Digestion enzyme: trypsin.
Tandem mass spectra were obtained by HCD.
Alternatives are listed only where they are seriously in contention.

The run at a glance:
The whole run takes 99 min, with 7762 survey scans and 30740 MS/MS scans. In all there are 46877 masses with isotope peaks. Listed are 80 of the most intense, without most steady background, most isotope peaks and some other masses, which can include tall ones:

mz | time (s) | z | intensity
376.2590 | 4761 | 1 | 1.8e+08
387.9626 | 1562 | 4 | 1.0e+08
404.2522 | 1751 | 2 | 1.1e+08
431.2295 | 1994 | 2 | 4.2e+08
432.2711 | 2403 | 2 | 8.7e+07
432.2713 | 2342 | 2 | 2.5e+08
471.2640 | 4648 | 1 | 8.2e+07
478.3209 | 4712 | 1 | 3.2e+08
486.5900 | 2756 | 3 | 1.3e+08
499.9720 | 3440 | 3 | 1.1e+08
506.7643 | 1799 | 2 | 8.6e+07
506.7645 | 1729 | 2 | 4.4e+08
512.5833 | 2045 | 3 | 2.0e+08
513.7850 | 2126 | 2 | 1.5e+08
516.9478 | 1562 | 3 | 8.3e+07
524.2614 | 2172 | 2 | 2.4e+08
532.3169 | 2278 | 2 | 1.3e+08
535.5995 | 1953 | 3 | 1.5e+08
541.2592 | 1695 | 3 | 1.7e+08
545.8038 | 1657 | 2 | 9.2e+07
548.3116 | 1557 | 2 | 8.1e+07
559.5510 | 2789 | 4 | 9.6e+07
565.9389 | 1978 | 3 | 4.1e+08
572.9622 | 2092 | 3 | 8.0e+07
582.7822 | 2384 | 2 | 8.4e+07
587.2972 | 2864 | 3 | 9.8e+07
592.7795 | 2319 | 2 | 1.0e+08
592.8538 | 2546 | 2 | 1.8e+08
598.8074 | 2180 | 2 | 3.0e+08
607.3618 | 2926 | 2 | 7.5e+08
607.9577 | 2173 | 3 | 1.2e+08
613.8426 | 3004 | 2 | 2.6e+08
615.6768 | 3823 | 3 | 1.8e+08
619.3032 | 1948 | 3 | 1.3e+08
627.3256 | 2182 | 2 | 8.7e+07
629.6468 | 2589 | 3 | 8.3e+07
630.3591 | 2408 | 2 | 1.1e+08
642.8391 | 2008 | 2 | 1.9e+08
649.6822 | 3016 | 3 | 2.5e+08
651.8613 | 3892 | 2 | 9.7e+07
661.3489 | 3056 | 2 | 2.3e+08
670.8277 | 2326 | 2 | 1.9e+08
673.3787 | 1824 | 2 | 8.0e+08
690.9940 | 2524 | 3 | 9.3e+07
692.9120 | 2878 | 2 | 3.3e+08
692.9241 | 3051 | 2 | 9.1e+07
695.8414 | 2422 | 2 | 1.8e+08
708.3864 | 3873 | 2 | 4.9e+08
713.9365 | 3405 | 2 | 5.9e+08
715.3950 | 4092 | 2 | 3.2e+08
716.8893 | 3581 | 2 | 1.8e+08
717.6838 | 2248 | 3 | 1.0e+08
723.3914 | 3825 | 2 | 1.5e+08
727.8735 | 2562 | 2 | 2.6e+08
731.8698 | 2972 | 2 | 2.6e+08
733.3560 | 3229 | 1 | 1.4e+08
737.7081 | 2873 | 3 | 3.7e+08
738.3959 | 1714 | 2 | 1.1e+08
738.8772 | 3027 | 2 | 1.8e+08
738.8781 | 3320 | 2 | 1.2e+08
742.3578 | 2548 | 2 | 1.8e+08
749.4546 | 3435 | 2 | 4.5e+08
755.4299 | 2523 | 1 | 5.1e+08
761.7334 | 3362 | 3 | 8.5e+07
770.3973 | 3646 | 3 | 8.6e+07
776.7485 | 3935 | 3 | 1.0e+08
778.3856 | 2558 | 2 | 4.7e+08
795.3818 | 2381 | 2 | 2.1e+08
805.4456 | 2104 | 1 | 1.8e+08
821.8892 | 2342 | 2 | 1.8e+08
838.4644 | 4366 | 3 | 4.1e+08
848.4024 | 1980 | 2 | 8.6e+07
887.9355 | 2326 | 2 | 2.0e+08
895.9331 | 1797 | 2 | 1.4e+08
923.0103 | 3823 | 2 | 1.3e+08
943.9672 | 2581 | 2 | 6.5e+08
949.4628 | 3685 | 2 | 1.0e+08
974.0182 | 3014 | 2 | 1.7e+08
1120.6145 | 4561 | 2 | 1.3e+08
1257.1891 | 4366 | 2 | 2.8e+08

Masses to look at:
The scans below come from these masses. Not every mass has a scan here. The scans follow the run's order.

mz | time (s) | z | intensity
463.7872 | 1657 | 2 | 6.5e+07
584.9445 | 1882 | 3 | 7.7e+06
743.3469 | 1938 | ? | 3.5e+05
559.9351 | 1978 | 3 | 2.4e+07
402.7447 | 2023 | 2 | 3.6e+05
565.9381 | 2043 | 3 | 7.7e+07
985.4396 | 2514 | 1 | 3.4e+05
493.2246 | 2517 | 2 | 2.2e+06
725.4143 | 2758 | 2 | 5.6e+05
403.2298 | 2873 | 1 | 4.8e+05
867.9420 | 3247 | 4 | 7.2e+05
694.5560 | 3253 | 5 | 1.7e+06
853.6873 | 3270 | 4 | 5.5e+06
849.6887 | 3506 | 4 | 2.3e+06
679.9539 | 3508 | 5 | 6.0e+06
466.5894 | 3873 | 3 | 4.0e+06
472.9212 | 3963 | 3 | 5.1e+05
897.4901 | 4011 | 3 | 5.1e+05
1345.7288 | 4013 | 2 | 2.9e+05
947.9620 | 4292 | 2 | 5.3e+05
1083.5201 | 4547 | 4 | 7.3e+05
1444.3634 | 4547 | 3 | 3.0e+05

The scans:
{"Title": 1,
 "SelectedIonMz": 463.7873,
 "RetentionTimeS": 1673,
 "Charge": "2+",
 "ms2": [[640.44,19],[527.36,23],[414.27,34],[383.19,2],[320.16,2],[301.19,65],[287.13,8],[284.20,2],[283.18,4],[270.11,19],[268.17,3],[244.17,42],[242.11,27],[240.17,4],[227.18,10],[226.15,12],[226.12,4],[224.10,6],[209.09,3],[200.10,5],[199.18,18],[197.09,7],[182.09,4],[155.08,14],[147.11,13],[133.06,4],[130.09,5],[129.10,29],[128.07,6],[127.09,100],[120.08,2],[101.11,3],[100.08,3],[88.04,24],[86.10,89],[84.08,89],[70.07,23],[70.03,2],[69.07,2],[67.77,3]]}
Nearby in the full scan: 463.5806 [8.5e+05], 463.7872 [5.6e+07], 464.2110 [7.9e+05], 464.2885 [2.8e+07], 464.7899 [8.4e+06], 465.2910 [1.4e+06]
Assigned peaks: immonium P 70.07, immonium K-17 84.08, immonium L/I 86.10, a1 88.04, immonium K 101.11, int GP-28 127.09, y1-18 129.10, y1-17 130.09, y1 147.11, int GP 155.08, int II-28 199.18, y2-18 226.15, int II 227.18, y2 244.17, int LGP 268.17, b2-17 270.11, y3-18 283.18, int ILG 284.20, b2 287.13, y3 301.19, b3-17 383.19, y4 414.27, y5 527.36, y6 640.44
Candidate: DK(carb)IILGPK
Match confidence: fair, 70%
Competing matches: (carb)-DKIILGPK, speculative, 20%

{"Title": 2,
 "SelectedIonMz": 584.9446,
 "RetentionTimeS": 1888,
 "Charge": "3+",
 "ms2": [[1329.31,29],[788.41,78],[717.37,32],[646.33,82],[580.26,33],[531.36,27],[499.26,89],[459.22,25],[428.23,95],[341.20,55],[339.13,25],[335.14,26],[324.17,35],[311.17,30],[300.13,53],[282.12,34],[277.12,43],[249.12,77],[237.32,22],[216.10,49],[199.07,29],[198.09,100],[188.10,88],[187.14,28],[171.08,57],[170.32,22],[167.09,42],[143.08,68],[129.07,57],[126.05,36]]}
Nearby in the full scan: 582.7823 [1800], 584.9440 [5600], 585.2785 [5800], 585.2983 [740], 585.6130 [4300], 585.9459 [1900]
Assigned peaks: int AA 143.08, a2 188.10, b2-18 198.09, b2-17 199.07, b2 216.10, int FE-28 249.12, int FE 277.12, int SH(cam) 282.12, b3-18 311.17, y2-17 324.17, y2 341.20, y3 428.23, b4-17 459.22, y4 499.26, y5 646.33, y6 717.37, y7 788.41
Candidate: NTIFESGTDAAFASH(cam)K
Match confidence: speculative, 30%
Competing matches: NTIFESGTDAAFASHK(cam), speculative, 10%

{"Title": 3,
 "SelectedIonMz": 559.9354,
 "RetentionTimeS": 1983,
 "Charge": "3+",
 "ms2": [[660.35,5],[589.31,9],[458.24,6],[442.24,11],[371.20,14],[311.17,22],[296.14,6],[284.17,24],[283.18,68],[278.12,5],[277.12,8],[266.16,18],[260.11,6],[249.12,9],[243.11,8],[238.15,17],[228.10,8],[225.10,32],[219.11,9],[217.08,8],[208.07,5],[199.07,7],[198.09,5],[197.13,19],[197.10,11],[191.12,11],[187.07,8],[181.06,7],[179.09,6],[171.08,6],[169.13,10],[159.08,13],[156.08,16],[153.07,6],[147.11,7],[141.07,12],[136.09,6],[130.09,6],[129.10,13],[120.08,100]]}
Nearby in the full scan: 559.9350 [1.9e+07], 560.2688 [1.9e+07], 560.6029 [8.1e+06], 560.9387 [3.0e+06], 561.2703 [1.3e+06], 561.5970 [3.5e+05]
Assigned peaks: immonium F 120.08, y1-18 129.10, y1-17 130.09, int GT-18 141.07, y1 147.11, int GT 159.08, int T(-h2o)I-28 169.13, b2-17 181.06, int DA 187.07, int AF-28 191.12, int SH-28 197.10, int T(-h2o)I 197.13, b2 198.09, int ES-18 199.07, int ES 217.08, int AF 219.11, int SH 225.10, int FE-28 249.12, y2-18 266.16, int FE 277.12, int ASH-18 278.12, a3 283.18, y2 284.17, int ASH 296.14, b3 311.17, y3 371.20, y4 442.24, b4 458.24, y5 589.31, y6 660.35
Candidate: NT(-h2o)IFESGTDAAFASHK
Match confidence: tentative, 50%
Competing matches: NTIFESGT(-h2o)DAAFASHK, speculative, 15%; NTIFES(-h2o)GTDAAFASHK, speculative, 10%; NTIFESGTD(-h2o)AAFASHK, speculative, 5%

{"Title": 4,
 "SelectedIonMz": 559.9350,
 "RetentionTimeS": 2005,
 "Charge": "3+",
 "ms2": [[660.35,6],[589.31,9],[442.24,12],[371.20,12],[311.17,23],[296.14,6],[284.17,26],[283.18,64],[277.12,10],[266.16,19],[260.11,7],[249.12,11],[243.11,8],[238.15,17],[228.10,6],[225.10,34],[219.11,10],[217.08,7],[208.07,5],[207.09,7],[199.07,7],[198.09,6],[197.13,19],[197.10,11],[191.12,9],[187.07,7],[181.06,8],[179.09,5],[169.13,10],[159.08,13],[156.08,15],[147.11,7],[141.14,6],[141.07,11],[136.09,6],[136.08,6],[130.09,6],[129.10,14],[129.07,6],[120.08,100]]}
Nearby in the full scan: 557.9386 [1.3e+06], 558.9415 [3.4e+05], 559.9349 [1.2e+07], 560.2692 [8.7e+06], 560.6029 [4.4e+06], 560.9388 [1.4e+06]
Assigned peaks: immonium F 120.08, y1-18 129.10, y1-17 130.09, int GT-18 141.07, y1 147.11, int GT 159.08, int T(-h2o)I-28 169.13, b2-17 181.06, int DA 187.07, int AF-28 191.12, int SH-28 197.10, int T(-h2o)I 197.13, b2 198.09, int ES-18 199.07, int SH-18 207.09, int ES 217.08, int AF 219.11, int SH 225.10, int FE-28 249.12, y2-18 266.16, int FE 277.12, a3 283.18, y2 284.17, int ASH 296.14, b3 311.17, y3 371.20, y4 442.24, y5 589.31, y6 660.35
Candidate: NT(-h2o)IFESGTDAAFASHK
Match confidence: speculative, 30%
Competing matches: NTIFESGT(-h2o)DAAFASHK, speculative, 20%; NTIFES(-h2o)GTDAAFASHK, speculative, 10%; NTIFESGTD(-h2o)AAFASHK, speculative, 10%

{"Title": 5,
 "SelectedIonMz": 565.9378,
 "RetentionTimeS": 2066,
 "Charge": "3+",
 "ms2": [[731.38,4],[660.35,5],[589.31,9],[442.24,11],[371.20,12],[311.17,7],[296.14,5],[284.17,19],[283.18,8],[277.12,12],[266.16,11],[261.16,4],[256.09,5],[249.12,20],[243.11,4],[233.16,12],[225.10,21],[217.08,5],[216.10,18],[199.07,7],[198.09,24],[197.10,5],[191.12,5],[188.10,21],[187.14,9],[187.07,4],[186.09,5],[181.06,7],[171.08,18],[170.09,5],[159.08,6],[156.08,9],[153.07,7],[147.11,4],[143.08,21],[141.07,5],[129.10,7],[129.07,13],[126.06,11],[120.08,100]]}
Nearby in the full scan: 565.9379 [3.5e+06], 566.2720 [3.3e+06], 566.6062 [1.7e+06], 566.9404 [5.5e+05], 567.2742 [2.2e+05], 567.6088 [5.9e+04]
Assigned peaks: immonium F 120.08, y1-18 129.10, int GT-18 141.07, int AA 143.08, y1 147.11, int GT 159.08, int DA 187.07, a2 188.10, int SH-28 197.10, b2-18 198.09, b2-17 199.07, b2 216.10, int ES 217.08, int SH 225.10, int IF-28 233.16, int FE-28 249.12, int IF 261.16, y2-18 266.16, int FE 277.12, y2 284.17, int ASH 296.14, b3-18 311.17, y3 371.20, y4 442.24, y5 589.31, y6 660.35, y7 731.38
Candidate: NTIFESGTDAAFASHK
Match confidence: firm, 99%

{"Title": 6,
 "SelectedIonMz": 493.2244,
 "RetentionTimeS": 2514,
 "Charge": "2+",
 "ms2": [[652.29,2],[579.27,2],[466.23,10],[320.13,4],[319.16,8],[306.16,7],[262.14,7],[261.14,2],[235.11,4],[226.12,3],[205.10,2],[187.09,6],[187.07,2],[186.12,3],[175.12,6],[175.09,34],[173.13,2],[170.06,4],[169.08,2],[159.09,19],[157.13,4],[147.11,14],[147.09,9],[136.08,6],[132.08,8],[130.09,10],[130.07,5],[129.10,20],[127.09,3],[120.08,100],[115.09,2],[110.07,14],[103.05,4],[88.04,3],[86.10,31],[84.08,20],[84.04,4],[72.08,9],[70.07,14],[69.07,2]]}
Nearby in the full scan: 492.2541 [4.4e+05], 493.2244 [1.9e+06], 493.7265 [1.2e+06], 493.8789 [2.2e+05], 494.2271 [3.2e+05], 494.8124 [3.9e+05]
Assigned peaks: immonium K-17 84.08, immonium D 88.04, immonium F 120.08, y1-18 129.10, y1-17 130.09, y1 147.11, immonium W 159.09, int AD 187.07, int FG 205.10, y2 262.14, a2 306.16, y3 319.16, int DFG 320.13, y4 466.23, y6 652.29
Candidate: FWADFGDK
Match confidence: firm, 98%

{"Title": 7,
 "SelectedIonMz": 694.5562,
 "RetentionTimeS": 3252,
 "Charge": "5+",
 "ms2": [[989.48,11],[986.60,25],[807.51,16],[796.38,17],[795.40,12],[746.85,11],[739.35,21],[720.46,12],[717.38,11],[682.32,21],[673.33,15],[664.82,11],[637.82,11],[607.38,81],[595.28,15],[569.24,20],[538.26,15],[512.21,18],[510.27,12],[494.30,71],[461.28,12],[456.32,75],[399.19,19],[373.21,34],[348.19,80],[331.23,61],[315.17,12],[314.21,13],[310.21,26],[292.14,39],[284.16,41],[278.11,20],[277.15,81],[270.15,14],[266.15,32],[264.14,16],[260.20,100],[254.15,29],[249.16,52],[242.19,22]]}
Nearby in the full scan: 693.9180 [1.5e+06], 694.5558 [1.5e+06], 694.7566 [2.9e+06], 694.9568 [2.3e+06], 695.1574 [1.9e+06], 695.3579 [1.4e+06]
Assigned peaks: y2-18 242.19, int IY-28 249.16, b3-18 254.15, y2 260.20, int IY 277.15, int YN 278.11, y3-17 314.21, int NSI 315.17, y3 331.23, int IYA 348.19, y8^2 461.28, y4 494.30, a5 510.27, b5 538.26, b6 595.28, y5 607.38, b11^2 637.82, b12-17^2 664.82, b12^2 673.33, b7 682.32, y6 720.46, b13^2 746.85, b8 795.40, y7 807.51
Candidate: LSAEHGSLHK(succ)NAM(ox)FVPHYNLNANSIIYALK
Match confidence: tentative, 40%

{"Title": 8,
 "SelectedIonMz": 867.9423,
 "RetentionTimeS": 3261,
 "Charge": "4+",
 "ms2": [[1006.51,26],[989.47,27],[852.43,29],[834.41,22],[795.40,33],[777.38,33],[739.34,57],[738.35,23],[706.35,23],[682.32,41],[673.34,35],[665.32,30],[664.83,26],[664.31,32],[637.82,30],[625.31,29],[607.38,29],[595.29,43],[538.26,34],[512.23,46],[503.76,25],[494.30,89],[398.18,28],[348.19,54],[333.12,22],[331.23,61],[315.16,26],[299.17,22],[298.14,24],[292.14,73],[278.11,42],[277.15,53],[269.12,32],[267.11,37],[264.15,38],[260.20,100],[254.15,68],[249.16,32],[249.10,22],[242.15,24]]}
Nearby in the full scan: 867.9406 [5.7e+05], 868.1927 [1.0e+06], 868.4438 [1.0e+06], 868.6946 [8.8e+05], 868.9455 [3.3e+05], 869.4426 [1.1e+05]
Assigned peaks: int EH-18 249.10, int IY-28 249.16, b3-18 254.15, y2 260.20, int EH 267.11, int IY 277.15, int YN 278.11, b6^2 298.14, int LNA 299.17, int NSI 315.16, y3 331.23, int NAM(ox) 333.12, int IYA 348.19, int PHY 398.18, y4 494.30, int PHYN 512.23, b5 538.26, b6 595.29, y5 607.38, int PHYNL 625.31, b11^2 637.82, b7-18 664.31, b12-17^2 664.83, b12-17^2 iso1 665.32, b12^2 673.34, b7 682.32, b8-18 777.38, b8 795.40
Candidate: LSAEHGSLHK(succ)NAM(ox)FVPHYNLNANSIIYALK
Match confidence: speculative, 35%

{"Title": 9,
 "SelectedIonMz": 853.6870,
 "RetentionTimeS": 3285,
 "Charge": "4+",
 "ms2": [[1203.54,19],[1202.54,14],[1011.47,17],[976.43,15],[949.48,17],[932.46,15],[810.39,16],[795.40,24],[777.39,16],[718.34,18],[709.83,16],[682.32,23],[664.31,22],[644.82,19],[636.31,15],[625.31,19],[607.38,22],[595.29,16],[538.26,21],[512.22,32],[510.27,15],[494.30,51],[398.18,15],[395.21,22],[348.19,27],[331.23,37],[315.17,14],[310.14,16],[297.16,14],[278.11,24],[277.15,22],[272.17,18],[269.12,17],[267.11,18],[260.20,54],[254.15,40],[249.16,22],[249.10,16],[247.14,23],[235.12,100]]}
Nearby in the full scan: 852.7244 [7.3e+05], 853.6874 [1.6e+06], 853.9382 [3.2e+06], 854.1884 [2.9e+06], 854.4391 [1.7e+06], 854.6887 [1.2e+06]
Assigned peaks: int PH 235.12, int FV 247.14, int EH-18 249.10, int IY-28 249.16, b3-18 254.15, y2 260.20, int EH 267.11, int IY 277.15, int YN 278.11, int NSI-18 297.16, int NSI 315.17, y3 331.23, int IYA 348.19, int HGSL 395.21, int PHY 398.18, y4 494.30, int PHYN 512.22, b5 538.26, b6 595.29, y5 607.38, int PHYNL 625.31, b12-17^2 636.31, b12^2 644.82, b7-18 664.31, b7 682.32, b13-17^2 709.83, b13^2 718.34, b8-18 777.39, b8 795.40, b9 932.46
Candidate: LSAEHGSLHK(carb)NAM(ox)FVPHYNLNANSIIYALK
Match confidence: speculative, 35%

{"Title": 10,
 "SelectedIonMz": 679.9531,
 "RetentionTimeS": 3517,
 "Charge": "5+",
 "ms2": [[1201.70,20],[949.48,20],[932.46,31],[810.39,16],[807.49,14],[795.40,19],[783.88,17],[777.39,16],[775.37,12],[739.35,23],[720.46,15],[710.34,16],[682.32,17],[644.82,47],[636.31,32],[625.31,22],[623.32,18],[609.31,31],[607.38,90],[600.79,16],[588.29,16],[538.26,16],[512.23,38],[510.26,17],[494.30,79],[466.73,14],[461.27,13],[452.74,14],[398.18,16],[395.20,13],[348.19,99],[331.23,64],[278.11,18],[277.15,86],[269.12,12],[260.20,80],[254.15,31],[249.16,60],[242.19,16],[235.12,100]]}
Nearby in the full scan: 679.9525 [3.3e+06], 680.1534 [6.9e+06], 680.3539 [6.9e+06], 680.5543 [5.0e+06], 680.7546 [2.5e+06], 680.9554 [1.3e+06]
Assigned peaks: y2-18 242.19, int IY-28 249.16, b3-18 254.15, y2 260.20, int IY 277.15, int YN 278.11, y3 331.23, int IYA 348.19, int HGSL 395.20, int PHY 398.18, y8^2 461.27, b9^2 466.73, y4 494.30, a5 510.26, int PHYN 512.23, b5 538.26, b11-17^2 600.79, y5 607.38, b11^2 609.31, int PHYNL 625.31, b12-17^2 636.31, b12^2 644.82, b7 682.32, b13^2 710.34, y6 720.46, int PHYNLN 739.35, b14-17^2 775.37, b8-18 777.39, b14^2 783.88, b8 795.40, y7 807.49, b9 932.46, y11-18 1201.70
Candidate: LSAEHGSLHK(carb)NAMFVPHYNLNANSIIYALK
Match confidence: good, 90%

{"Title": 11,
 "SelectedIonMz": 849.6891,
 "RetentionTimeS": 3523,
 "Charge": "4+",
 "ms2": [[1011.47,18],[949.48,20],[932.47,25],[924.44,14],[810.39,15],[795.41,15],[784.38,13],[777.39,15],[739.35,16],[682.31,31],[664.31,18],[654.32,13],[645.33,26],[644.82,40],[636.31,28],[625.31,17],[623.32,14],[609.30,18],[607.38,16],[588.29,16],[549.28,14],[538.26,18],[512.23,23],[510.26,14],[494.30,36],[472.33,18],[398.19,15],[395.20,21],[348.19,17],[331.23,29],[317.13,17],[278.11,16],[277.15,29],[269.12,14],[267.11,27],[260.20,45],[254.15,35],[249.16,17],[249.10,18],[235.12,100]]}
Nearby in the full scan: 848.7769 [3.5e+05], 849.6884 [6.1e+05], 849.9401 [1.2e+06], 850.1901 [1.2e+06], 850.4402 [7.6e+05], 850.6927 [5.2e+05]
Assigned peaks: int PH 235.12, int EH-18 249.10, int IY-28 249.16, b3-18 254.15, y2 260.20, int EH 267.11, int IY 277.15, int YN 278.11, int NAM 317.13, y3 331.23, int IYA 348.19, int HGSL 395.20, int PHY 398.19, y4 494.30, int PHYN 512.23, b5 538.26, b16^3 588.29, y5 607.38, b11^2 609.30, int PHYNL 625.31, b12-17^2 636.31, b12^2 644.82, a7 654.32, b7-18 664.31, b7 682.31, int PHYNLN 739.35, b8-18 777.39, b8 795.41
Candidate: LSAEHGSLHK(carb)NAMFVPHYNLNANSIIYALK
Match confidence: speculative, 35%

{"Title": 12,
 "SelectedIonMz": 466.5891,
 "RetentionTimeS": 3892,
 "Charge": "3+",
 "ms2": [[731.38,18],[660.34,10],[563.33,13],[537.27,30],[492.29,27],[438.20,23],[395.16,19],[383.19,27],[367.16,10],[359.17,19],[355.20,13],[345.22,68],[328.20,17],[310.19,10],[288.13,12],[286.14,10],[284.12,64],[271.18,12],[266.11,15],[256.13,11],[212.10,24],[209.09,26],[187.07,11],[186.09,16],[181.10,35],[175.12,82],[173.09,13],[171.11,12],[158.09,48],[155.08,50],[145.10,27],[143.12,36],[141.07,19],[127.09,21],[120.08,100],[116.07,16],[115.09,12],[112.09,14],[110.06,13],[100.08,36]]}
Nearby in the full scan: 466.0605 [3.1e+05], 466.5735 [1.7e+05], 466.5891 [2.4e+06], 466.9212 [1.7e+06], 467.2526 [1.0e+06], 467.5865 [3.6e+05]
Assigned peaks: immonium R-17 112.09, immonium F 120.08, int GL-28 143.12, a2 145.10, b2-18 155.08, y1-17 158.09, int GL 171.11, b2 173.09, y1 175.12, int AN 186.09, int TPG 256.13, int PGE(-h2o) 266.11, y2-17 271.18, y3-17 328.20, y3 345.22, int TPGE(-h2o) 367.16, b5 438.20, y4 492.29, b6 537.27, y5 563.33, y6-17 660.34, y7-17 731.38
Candidate: ATPGE(-h2o)VLANAFGLR
Match confidence: tentative, 50%
Competing matches: AT(-h2o)PGEVLANAFGLR, speculative, 35%

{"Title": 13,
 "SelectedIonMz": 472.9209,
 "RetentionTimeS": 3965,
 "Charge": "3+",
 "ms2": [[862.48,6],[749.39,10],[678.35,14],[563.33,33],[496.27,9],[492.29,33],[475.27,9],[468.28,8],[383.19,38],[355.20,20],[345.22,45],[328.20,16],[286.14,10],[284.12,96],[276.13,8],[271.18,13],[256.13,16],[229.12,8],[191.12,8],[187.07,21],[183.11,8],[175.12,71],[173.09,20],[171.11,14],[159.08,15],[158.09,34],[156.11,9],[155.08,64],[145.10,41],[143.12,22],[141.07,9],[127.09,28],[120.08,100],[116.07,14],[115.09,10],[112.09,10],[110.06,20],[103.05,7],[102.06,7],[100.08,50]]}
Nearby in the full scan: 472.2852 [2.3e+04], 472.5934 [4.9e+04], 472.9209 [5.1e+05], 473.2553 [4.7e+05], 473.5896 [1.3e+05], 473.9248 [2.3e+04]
Assigned peaks: immonium E 102.06, immonium R-17 112.09, immonium F 120.08, int GL-28 143.12, a2 145.10, b2-18 155.08, y1-17 158.09, int GE-28 159.08, int GL 171.11, b2 173.09, y1 175.12, int GE 187.07, int EV 229.12, int TPG 256.13, y2-17 271.18, int AFG 276.13, int PGE 284.12, int GEV 286.14, y3-17 328.20, y3 345.22, int PGEV 383.19, y4-17 475.27, y4 492.29, int PGEVL 496.27, y5 563.33, y6 678.35, y7 749.39, y8 862.48
Candidate: ATPGEVLAN(deam)AFGLR
Match confidence: firm, 99%

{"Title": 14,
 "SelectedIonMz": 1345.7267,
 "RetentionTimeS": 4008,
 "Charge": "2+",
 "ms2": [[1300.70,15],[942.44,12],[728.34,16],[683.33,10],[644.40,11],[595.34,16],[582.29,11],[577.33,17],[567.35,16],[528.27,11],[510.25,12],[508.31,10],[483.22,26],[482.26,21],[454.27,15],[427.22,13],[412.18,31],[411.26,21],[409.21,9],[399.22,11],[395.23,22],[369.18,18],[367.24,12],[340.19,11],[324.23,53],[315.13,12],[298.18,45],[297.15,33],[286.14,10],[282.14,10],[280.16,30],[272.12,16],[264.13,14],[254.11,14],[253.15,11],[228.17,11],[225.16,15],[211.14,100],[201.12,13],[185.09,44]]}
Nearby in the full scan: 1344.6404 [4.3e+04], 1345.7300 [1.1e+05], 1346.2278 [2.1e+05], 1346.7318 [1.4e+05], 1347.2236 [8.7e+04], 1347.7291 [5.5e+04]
Assigned peaks: b2 185.09, y2-18 228.17, b3-18 254.11, int PSP-18 264.13, b3 272.12, int SPL-18 280.16, int PSP 282.14, int DAV 286.14, int PAQ 297.15, int SPL 298.18, int AQD 315.13, int PLL 324.23, b4 369.18, int PSPL 395.23, int TPLS 399.22, int SPLL 411.26, int PAQD 412.18, int PLSE 427.22, a5 454.27, b5 482.26, int PAQDA 483.22, int PSPLL 508.31, int PLSET 528.27, a6 567.35, b6-18 577.33, int PAQDAV 582.29, b6 595.34, y6 644.40, y12 1300.70
Candidate: SPSPLLLPAQDAVTPLSETEAVDLVK
Match confidence: good, 90%

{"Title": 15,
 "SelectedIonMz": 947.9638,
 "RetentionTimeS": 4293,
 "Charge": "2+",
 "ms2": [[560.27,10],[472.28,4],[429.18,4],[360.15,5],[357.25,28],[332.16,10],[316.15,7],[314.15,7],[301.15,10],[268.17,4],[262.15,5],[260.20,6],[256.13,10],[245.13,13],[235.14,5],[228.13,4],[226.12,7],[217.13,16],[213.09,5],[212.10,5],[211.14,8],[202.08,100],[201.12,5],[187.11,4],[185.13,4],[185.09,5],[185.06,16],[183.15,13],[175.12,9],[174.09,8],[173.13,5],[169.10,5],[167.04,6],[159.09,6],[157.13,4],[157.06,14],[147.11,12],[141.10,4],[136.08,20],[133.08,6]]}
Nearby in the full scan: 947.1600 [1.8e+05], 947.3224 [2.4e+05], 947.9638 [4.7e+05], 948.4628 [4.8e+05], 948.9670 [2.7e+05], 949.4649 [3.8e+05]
Assigned peaks: immonium Y 136.08, y1 147.11, immonium W 159.09, int SL-28 173.13, a2 174.09, int PL-28 183.15, b2-17 185.06, int DP-28 185.09, int SL 201.12, b2 202.08, int PL 211.14, int DP 213.09, int PF-28 217.13, int PF 245.13, y2 260.20, b3 301.15, int PFS-18 314.15, int SLD 316.15, int PFS 332.16, y3 357.25, int DPF 360.15, y4 472.28, int PFSLD 560.27
Candidate: SNVYDPFSLDVWDPLK
Match confidence: good, 90%

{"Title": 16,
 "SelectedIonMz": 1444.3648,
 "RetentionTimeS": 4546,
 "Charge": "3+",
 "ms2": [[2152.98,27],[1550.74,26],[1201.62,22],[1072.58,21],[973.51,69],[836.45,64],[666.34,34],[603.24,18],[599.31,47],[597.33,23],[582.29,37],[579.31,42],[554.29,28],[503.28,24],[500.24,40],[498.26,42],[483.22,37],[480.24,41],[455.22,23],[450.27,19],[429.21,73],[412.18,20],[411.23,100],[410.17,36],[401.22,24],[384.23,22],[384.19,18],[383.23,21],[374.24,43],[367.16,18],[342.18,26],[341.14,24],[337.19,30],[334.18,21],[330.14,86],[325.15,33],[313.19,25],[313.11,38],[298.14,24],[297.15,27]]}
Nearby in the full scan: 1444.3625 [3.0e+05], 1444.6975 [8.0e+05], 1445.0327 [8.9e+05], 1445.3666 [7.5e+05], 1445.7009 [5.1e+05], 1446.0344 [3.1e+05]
Assigned peaks: int NVV 313.19, int SQN 330.14, int SVF 334.18, int PNE 341.14, int QNV 342.18, y4 374.24, int FFD 410.17, int PALE 411.23, int VSQN 429.21, b5-17 483.22, int PALES 498.26, b5 500.24, y5 503.28, b6-17 582.29, int PALESV 597.33, b6 599.31, int PNEFD 603.24, y6 666.34, y8 836.45, y9 973.51, y10 1072.58, y11 1201.62, y14 1550.74, y19 2152.98
Candidate: AVSQNVVPALESVFFDLNFTPNEFDSFDEVHGLYEGGIK
Match confidence: good, 90%

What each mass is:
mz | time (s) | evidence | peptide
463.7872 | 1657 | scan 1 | DK(carb)IILGPK (site uncertain)
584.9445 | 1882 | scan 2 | NTIFESGTDAAFASH(cam)K (only a guess)
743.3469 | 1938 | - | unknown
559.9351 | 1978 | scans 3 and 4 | NT(-h2o)IFESGTDAAFASHK (only a guess)
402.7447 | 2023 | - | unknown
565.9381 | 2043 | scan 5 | NTIFESGTDAAFASHK
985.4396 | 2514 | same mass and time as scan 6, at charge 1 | FWADFGDK
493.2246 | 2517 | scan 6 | FWADFGDK
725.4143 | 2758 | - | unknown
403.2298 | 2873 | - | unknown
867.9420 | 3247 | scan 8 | LSAEHGSLHK(succ)NAM(ox)FVPHYNLNANSIIYALK (only a guess)
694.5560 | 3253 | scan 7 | LSAEHGSLHK(succ)NAM(ox)FVPHYNLNANSIIYALK (only a guess)
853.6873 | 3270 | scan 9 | LSAEHGSLHK(carb)NAM(ox)FVPHYNLNANSIIYALK (only a guess)
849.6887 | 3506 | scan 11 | LSAEHGSLHK(carb)NAMFVPHYNLNANSIIYALK (only a guess)
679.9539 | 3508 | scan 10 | LSAEHGSLHK(carb)NAMFVPHYNLNANSIIYALK
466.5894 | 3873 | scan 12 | ATPGE(-h2o)VLANAFGLR (site uncertain)
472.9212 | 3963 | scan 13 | ATPGEVLAN(deam)AFGLR
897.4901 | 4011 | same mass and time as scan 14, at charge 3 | SPSPLLLPAQDAVTPLSETEAVDLVK
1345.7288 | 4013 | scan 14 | SPSPLLLPAQDAVTPLSETEAVDLVK
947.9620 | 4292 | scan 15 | SNVYDPFSLDVWDPLK
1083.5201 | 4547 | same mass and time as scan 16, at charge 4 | AVSQNVVPALESVFFDLNFTPNEFDSFDEVHGLYEGGIK
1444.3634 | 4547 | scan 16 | AVSQNVVPALESVFFDLNFTPNEFDSFDEVHGLYEGGIK